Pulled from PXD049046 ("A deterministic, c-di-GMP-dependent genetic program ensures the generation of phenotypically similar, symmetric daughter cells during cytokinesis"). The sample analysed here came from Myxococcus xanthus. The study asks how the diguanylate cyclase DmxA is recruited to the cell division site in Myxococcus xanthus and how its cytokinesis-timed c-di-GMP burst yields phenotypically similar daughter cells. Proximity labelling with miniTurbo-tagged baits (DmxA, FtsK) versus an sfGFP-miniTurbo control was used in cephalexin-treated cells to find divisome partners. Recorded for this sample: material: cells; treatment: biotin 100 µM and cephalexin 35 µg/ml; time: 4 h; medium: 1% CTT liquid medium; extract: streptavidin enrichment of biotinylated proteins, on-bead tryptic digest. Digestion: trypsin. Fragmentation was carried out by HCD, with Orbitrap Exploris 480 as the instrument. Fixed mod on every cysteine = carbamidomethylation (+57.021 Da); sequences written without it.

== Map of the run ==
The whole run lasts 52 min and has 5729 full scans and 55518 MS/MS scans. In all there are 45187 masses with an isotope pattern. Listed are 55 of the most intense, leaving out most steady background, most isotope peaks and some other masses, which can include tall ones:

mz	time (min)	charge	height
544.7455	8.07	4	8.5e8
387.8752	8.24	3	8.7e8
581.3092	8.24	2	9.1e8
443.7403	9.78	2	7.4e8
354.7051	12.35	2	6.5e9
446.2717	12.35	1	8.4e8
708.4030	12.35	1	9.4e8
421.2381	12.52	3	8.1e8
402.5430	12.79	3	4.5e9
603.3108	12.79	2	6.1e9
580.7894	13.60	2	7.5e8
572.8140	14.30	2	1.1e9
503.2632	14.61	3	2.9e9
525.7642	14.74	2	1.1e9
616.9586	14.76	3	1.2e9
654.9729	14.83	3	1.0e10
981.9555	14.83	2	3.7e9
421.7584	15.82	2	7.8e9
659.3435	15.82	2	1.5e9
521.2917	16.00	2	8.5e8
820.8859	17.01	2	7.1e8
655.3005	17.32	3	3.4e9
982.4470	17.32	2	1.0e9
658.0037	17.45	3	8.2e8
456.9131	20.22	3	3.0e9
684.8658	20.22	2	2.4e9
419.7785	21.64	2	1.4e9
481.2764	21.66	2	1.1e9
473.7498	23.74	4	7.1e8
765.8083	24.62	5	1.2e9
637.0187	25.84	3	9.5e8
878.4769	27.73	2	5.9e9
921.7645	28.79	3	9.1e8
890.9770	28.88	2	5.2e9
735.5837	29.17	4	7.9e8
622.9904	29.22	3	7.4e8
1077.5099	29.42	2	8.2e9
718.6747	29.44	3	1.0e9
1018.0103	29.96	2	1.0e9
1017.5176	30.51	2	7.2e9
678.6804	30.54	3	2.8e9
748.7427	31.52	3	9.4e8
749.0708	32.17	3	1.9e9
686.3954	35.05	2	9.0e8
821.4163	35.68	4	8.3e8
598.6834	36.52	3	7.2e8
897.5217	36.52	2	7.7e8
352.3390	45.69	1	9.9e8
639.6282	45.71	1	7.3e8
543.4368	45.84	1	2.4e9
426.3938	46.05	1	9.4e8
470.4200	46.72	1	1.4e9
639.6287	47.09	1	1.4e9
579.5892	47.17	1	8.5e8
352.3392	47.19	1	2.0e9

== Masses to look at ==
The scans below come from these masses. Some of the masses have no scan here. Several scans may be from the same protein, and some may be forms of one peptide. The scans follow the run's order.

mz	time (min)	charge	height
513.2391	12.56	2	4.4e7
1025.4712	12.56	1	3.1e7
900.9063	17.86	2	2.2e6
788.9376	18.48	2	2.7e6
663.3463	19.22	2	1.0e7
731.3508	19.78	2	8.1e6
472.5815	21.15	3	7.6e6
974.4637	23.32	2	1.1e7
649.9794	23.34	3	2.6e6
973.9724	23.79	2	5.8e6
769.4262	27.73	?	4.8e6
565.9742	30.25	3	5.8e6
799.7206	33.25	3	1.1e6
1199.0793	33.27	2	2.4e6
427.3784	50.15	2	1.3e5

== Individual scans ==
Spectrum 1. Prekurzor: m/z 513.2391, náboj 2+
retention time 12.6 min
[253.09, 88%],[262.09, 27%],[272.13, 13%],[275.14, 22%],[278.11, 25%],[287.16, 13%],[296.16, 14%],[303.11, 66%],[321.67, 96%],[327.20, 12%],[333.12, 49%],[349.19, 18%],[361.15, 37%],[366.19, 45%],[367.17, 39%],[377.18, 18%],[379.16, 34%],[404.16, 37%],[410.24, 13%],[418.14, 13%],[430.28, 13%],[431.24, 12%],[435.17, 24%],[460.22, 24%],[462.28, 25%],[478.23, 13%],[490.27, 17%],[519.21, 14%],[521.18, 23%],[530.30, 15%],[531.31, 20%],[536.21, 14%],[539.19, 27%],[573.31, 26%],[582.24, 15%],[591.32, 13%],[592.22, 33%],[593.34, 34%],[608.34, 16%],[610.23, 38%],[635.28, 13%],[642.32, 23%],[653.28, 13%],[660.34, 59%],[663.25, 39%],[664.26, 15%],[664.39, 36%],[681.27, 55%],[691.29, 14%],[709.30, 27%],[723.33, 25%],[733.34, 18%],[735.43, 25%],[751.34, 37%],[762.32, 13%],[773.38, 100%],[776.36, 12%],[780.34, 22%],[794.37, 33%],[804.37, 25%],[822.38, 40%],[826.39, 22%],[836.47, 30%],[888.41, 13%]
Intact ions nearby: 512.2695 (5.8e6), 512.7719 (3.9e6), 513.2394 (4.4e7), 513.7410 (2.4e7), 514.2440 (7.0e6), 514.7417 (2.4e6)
Matched peaks: 253.09 b2; 773.38 y6; 888.41 y7
What it could be: {"HDPCIMPR": "90%"}
Source protein: Chorismate synthase (aroC, Q1D6K7)

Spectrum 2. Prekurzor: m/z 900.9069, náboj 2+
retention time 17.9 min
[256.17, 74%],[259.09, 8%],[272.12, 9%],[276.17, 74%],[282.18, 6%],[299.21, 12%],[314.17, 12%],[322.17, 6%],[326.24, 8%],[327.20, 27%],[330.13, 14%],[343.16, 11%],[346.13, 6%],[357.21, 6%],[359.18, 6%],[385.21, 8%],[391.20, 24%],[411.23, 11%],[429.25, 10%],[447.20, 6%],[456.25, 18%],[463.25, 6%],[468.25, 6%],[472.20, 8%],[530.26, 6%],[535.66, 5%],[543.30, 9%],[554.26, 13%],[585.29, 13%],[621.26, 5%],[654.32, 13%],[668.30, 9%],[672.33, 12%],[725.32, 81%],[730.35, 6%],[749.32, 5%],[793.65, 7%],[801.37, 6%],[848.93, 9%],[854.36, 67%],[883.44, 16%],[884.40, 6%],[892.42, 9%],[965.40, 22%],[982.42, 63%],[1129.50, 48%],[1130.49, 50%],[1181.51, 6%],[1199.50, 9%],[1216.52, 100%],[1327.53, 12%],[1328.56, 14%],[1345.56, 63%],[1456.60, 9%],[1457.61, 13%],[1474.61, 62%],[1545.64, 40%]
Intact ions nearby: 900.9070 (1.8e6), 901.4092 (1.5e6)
Matched peaks: 256.17 b3; 259.09 int EE; 276.17 y2; 299.21 a4; 314.17 int LAE; 327.20 b4; 330.13 int AEE; 385.21 int ALAE; 391.20 y3; 456.25 b5; 554.26 y4; 585.29 b6; 654.32 b7-H2O; 668.30 y5; 672.33 b7; 725.32 y6; 801.37 b8-H2O; 854.36 y7; 965.40 y8-NH3; 982.42 y8; 1129.50 y9; 1130.49 y9 M+1; 1199.50 y10-NH3; 1216.52 y10; 1345.56 y11; 1456.60 y12-H2O; 1457.61 y12-H2O M+1; 1474.61 y12; 1545.64 y13
What it could be: {"AALAEESFQEGNYDTR": "99%"}
Source protein: Biotin carboxylase (BHS09_28855, A0AAE6KUX6)

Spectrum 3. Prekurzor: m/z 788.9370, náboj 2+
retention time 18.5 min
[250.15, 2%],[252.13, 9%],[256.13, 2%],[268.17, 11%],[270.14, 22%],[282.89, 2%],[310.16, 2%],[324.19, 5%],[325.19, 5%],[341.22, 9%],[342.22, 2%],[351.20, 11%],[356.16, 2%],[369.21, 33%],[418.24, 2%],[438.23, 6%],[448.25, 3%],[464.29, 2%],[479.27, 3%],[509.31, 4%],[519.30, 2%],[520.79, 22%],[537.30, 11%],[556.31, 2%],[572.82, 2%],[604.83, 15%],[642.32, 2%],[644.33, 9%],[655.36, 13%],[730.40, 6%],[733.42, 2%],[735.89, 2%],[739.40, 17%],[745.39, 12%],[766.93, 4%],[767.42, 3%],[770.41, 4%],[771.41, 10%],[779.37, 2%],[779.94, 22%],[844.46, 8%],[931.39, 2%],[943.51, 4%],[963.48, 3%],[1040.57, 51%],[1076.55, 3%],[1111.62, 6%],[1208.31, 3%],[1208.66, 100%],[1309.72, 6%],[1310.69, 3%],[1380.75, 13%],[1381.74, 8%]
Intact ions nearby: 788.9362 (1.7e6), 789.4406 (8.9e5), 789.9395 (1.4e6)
Matched peaks: 250.15 b3-H2O; 252.13 int PAT-H2O; 268.17 b3; 270.14 int PAT; 341.22 a4; 351.20 b4-H2O; 369.21 b4; 418.24 y4; 438.23 int PATPA; 448.25 b5-H2O; 464.29 int PAPVV; 509.31 a6; 519.30 b6-H2O; 520.79 y10++; 537.30 b6; 556.31 y11++; 604.83 y12++; 644.33 y6; 655.36 y13++; 730.40 y15-H2O++; 733.42 b8; 739.40 y15++; 745.39 y7; 779.94 precursor-H2O++; 844.46 y8; 943.51 y9; 1040.57 y10; 1111.62 y11; 1208.66 y12; 1309.72 y13; 1380.75 y14
What it could be: {"VPATPAPVVTPEAATR": "99%"}
Source protein: TssC1 N-terminal domain-containing protein (MXAN_0113, Q1DG27)

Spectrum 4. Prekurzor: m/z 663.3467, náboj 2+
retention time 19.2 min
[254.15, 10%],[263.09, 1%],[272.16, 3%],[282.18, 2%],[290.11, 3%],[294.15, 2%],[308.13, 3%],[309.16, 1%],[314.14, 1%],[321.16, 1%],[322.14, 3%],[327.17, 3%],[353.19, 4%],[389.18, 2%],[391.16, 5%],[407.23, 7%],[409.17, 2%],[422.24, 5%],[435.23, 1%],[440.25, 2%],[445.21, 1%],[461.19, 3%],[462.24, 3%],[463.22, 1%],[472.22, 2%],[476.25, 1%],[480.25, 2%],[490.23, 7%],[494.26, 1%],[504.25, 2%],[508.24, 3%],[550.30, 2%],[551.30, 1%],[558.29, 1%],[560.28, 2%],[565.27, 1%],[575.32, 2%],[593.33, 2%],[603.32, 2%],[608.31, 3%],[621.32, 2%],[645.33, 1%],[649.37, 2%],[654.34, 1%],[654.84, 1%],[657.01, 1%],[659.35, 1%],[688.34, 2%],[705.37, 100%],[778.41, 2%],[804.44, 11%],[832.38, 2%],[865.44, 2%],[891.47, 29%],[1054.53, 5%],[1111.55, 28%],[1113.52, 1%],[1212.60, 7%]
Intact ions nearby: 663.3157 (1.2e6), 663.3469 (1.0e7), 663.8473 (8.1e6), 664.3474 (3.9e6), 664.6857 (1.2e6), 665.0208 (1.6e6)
Matched peaks: 254.15 b3-H2O; 272.16 b3; 290.11 int GYS-H2O; 308.13 int GYS; 322.14 int TGY; 353.19 y7++; 407.23 a4; 409.17 int TGYS; 435.23 b4; 504.25 b5-H2O; 551.30 y5; 593.33 a6; 603.32 b6-H2O; 608.31 y6; 621.32 b6; 654.34 precursor-H2O++; 654.84 precursor-NH3++; 688.34 y7-NH3; 705.37 y7; 804.44 y8; 891.47 y9; 1054.53 y10; 1111.55 y11; 1212.60 y12
What it could be: {"ITGYSVPGGYGVR": "99%"}
Source protein: Biotin carboxylase (BHS09_28855, A0AAE6KUX6)

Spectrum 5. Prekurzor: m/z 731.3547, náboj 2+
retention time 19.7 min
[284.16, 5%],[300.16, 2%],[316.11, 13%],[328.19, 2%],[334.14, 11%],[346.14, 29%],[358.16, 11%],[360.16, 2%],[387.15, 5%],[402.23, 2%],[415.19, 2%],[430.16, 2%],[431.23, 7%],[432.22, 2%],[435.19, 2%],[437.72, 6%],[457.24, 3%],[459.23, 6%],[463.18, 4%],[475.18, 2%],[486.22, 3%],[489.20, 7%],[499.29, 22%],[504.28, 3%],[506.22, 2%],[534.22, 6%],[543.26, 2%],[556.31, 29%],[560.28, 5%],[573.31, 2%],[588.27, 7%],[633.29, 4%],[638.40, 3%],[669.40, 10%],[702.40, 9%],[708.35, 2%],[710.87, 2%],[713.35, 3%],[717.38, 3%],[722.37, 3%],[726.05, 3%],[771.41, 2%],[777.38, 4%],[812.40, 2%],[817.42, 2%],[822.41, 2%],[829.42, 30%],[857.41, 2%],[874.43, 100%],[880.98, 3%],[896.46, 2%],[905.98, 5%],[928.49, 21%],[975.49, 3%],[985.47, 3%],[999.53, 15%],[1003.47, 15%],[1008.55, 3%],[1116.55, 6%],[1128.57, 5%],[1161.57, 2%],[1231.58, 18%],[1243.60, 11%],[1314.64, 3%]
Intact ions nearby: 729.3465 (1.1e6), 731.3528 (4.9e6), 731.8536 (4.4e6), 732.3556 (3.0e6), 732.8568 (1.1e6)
Matched peaks: 316.11 int ADE; 334.14 b3; 402.23 y4; 435.19 a4; 463.18 b4; 499.29 y5; 506.22 a5; 534.22 b5; 556.31 y6; 633.29 b6; 669.40 y7; 812.40 y8-NH3; 829.42 y8; 928.49 y9; 999.53 y10; 1128.57 y11; 1243.60 y12; 1314.64 y13
What it could be: {"FADEAVCIGPPASK": "99%"}
Source protein: Biotin carboxylase (BHS09_28855, A0AAE6KUX6)
Probably mixed in: AVEGEGTDPGM[+15.9949]LLR (2+), giving 300.16 b3; 486.22 b5; 702.40 y6; 817.42 y7; 975.49 y9

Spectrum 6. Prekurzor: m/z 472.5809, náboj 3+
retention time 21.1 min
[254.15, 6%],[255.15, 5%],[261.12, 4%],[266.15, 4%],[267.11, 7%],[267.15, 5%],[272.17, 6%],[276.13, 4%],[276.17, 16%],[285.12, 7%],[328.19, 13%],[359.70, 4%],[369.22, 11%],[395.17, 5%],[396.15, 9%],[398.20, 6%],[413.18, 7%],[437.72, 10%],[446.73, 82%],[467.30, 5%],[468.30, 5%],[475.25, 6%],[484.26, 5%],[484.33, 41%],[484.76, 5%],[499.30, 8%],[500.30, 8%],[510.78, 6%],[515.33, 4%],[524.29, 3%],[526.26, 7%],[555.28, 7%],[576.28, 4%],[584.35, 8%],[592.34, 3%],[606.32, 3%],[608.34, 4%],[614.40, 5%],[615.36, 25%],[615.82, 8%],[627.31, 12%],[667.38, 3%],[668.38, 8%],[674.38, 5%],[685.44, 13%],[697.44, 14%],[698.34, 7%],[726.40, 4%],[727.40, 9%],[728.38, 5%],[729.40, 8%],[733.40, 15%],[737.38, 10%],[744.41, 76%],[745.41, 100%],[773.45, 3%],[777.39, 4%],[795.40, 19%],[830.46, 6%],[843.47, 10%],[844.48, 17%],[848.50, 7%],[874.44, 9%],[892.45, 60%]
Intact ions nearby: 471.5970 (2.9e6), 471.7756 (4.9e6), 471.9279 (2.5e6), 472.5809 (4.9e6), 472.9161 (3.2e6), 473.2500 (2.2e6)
Matched peaks: 266.15 int PPA; 267.11 y2-H2O; 285.12 y2; 359.70 b6++; 395.17 y3-H2O; 396.15 y3-NH3; 398.20 y7++; 413.18 y3; 437.72 y8-H2O++; 446.73 y8++; 510.78 y9++; 524.29 b4; 526.26 y4; 608.34 int PPATLQ; 627.31 y5; 698.34 y6; 777.39 y7-H2O; 795.40 y7; 874.44 y8-H2O; 892.45 y8
What it could be: {"TFFKPPATLQEH": "99%"}
Source protein: Chorismate synthase (aroC, Q1D6K7)

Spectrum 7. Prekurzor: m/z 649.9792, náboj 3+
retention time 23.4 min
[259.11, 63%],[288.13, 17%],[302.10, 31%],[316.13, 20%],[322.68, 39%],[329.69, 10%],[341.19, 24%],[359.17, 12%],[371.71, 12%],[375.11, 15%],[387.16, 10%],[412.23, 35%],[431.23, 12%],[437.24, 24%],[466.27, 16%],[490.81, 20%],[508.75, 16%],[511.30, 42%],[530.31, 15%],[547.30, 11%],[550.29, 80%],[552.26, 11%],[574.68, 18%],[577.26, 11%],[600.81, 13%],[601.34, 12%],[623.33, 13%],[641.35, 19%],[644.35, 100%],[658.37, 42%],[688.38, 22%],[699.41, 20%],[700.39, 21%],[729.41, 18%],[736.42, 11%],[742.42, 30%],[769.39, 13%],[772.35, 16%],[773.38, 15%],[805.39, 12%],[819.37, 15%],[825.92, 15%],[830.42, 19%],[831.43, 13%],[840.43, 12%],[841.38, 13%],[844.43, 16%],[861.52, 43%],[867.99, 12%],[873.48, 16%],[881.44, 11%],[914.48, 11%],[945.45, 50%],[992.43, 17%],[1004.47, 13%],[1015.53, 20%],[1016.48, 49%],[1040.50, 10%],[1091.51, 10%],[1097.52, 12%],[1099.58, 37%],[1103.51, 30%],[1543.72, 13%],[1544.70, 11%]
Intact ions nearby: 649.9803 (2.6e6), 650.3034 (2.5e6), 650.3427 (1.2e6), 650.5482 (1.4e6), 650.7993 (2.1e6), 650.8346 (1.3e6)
Matched peaks: 302.10 int N[+0.9840]GE; 322.68 y5++; 508.75 y9++; 547.30 y4; 577.26 b6; 644.35 y5; 819.37 b9; 830.42 y7; 881.44 y17++; 945.45 y8; 1016.48 y9
What it could be: {"DAYGGIQGGLAN[+0.9840]GEPMQIR": "90%"}
Source protein: Chorismate synthase (aroC, Q1D6K7)

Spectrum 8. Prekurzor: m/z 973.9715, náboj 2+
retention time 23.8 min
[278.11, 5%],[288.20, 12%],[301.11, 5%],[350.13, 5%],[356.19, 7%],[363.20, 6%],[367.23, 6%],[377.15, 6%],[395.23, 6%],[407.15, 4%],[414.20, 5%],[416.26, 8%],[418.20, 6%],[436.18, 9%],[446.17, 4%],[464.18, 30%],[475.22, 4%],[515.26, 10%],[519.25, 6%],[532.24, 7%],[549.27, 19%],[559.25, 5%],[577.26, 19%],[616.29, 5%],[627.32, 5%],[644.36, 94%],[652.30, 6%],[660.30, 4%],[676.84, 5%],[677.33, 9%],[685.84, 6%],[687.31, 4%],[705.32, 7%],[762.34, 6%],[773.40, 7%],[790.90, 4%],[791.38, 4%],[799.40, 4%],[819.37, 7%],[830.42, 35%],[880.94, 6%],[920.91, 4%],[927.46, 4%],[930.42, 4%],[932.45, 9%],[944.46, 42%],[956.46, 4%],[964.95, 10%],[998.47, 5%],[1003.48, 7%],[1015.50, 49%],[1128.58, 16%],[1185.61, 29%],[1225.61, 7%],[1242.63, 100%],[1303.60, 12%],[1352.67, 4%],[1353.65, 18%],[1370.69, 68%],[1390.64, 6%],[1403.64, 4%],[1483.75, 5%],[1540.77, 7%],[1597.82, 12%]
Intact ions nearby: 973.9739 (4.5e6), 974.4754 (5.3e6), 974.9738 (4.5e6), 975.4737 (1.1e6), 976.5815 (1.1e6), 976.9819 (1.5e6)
Relative to scan 7, the neutral mass is about 0.99 Da lighter. The peaks in common include that scan's b6, b9, y5 and y7. Moved by the same mass, divided by the ion's charge: that scan's y8 to 944.46, y9 to 1015.50, y17++ to 880.94.
Matched peaks: 278.11 int YGG; 288.20 y2; 301.11 int NGE; 350.13 b3; 356.19 int GGIQ; 407.15 b4; 416.26 y3; 436.18 a5; 446.17 b5-H2O; 464.18 b5; 549.27 a6; 559.25 b6-H2O; 577.26 b6; 627.32 y5-NH3; 644.36 y5; 676.84 y13-H2O++; 677.33 y13-NH3++; 685.84 y13++; 687.31 b7-H2O; 705.32 b7; 762.34 b8; 773.40 y6; 790.90 y16-NH3++; 799.40 y16++; 819.37 b9; 830.42 y7; 880.94 y17++; 932.45 b10; 944.46 y8; 964.95 precursor-H2O++; 998.47 y9-NH3; 1003.48 b11; 1015.50 y9; 1128.58 y10; 1185.61 y11; 1225.61 y12-NH3; 1242.63 y12; 1303.60 b14; 1352.67 y13-H2O; 1353.65 y13-NH3; 1370.69 y13; 1483.75 y14; 1540.77 y15; 1597.82 y16
What it could be: {"DAYGGIQGGLANGEPMQIR": "99%"}
Source protein: Chorismate synthase (aroC, Q1D6K7)

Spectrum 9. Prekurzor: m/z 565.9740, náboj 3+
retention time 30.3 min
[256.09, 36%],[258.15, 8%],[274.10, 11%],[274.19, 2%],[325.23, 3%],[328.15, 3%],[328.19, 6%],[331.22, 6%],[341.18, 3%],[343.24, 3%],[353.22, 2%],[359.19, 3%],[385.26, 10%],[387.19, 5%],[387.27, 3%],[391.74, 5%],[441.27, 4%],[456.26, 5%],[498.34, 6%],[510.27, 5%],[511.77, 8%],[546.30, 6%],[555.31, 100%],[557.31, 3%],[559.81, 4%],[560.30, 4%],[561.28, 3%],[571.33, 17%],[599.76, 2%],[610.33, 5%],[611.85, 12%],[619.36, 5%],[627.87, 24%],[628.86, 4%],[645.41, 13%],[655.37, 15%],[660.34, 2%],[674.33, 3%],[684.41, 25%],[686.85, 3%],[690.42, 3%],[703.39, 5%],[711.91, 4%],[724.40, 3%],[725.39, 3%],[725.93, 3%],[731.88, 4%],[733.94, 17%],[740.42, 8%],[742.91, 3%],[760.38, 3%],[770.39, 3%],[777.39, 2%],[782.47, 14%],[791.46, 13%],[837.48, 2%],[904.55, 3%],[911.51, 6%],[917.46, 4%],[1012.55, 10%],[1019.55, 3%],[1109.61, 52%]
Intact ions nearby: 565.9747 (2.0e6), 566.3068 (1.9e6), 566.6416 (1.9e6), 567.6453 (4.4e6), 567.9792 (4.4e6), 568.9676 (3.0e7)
Matched peaks: 256.09 b3-H2O; 258.15 int GLS; 274.10 b3; 359.19 a4; 385.26 y3; 387.19 b4; 391.74 y6++; 456.26 y7++; 498.34 y4; 546.30 y9-H2O++; 555.31 y9++; 560.30 precursor-NH3+++; 611.85 y10++; 645.41 y5; 655.37 y11++; 711.91 y12++; 740.42 y13++; 782.47 y6; 911.51 y7; 1012.55 y8; 1109.61 y9
What it could be: {"DTGLSIPTEHFLPIR": "99%"}
Source protein: TssC1 N-terminal domain-containing protein (MXAN_0113, Q1DG27)

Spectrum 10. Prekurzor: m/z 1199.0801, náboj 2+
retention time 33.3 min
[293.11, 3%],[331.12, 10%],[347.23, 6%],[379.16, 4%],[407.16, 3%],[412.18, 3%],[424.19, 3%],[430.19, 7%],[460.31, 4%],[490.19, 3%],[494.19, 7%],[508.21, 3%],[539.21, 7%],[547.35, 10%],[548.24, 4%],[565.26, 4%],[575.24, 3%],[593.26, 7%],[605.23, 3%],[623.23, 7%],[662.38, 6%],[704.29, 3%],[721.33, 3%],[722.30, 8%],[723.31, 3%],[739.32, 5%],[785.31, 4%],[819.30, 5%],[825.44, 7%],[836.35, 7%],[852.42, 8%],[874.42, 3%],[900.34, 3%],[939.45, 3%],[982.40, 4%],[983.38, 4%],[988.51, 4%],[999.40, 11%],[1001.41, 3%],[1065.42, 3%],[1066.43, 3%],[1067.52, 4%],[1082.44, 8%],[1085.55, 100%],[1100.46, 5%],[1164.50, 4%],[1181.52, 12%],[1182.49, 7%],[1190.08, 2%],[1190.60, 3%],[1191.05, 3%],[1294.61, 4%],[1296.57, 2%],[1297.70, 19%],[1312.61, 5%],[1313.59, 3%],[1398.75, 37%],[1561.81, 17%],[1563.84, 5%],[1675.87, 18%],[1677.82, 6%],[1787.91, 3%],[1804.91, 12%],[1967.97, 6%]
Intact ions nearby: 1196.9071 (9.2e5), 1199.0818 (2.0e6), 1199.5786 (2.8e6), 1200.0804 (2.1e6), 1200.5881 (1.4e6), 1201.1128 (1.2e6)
Matched peaks: 293.11 int YE; 331.12 int DSGA; 347.23 y3; 379.16 int NYT; 407.16 int YEN; 412.18 b5-H2O; 424.19 int PYY; 430.19 b5; 460.31 y4; 508.21 int ENYT; 539.21 int PYYD; 547.35 y5; 565.26 a6; 575.24 b6-H2O; 593.26 b6; 662.38 y6; 704.29 b7-H2O; 722.30 b7; 819.30 b8-NH3; 825.44 y7; 836.35 b8; 988.51 y8; 999.40 b9; 1067.52 y9-H2O; 1082.44 b10-H2O; 1085.55 y9; 1100.46 b10; 1181.52 b11-H2O; 1182.49 b11-NH3; 1190.08 precursor-H2O++; 1294.61 b12-H2O; 1297.70 y11; 1312.61 b12; 1398.75 y12; 1561.81 y13; 1675.87 y14; 1804.91 y15; 1967.97 y16
What it could be: {"VDSGAYENYTVLPYYDSLLSK": "99%"}
Source protein: Biotin carboxylase (BHS09_28855, A0AAE6KUX6)

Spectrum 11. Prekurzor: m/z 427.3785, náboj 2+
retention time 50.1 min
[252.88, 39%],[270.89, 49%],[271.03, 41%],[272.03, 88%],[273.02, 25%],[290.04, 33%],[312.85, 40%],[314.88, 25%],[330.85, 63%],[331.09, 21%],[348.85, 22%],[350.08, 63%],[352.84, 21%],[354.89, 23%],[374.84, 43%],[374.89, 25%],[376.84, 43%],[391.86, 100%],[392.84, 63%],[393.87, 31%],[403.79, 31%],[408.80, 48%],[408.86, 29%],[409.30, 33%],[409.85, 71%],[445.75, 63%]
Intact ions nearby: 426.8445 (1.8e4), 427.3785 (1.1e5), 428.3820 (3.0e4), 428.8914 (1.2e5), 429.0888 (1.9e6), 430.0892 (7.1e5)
Matched peaks: no assignments
What it could be: not identified

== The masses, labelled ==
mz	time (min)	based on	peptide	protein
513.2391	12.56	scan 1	HDPCIMPR	aroC
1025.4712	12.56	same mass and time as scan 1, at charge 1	HDPCIMPR	aroC
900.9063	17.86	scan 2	AALAEESFQEGNYDTR	Biotin carboxylase (A0AAE6KUX6)
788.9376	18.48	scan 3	VPATPAPVVTPEAATR	TssC1 N-terminal domain-containing protein (Q1DG27)
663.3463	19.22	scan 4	ITGYSVPGGYGVR	Biotin carboxylase (A0AAE6KUX6)
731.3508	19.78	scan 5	FADEAVCIGPPASK	Biotin carboxylase (A0AAE6KUX6)
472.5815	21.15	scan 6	TFFKPPATLQEH	aroC
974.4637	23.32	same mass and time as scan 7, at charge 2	DAYGGIQGGLAN[+0.9840]GEPMQIR	aroC
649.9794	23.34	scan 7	DAYGGIQGGLAN[+0.9840]GEPMQIR	aroC
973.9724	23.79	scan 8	DAYGGIQGGLANGEPMQIR	aroC
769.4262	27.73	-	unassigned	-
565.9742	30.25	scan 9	DTGLSIPTEHFLPIR	TssC1 N-terminal domain-containing protein (Q1DG27)
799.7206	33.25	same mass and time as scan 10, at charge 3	VDSGAYENYTVLPYYDSLLSK	Biotin carboxylase (A0AAE6KUX6)
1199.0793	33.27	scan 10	VDSGAYENYTVLPYYDSLLSK	Biotin carboxylase (A0AAE6KUX6)
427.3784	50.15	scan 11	unassigned	-

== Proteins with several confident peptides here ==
- Scans 1, 6, 7 and 8: 3 peptides of Chorismate synthase (aroC, Q1D6K7). These scans cover residues 269-299 and 305-312 of its 339 residues.
- Scans 2, 4, 5 and 10: 4 peptides of Biotin carboxylase (BHS09_28855, A0AAE6KUX6). These scans cover residues 44-57, 354-387 and 423-438 of its 461 residues.
- Scans 3 and 9: 2 peptides of TssC1 N-terminal domain-containing protein (MXAN_0113, Q1DG27). These scans cover residues 190-205 and 418-432 of its 560 residues.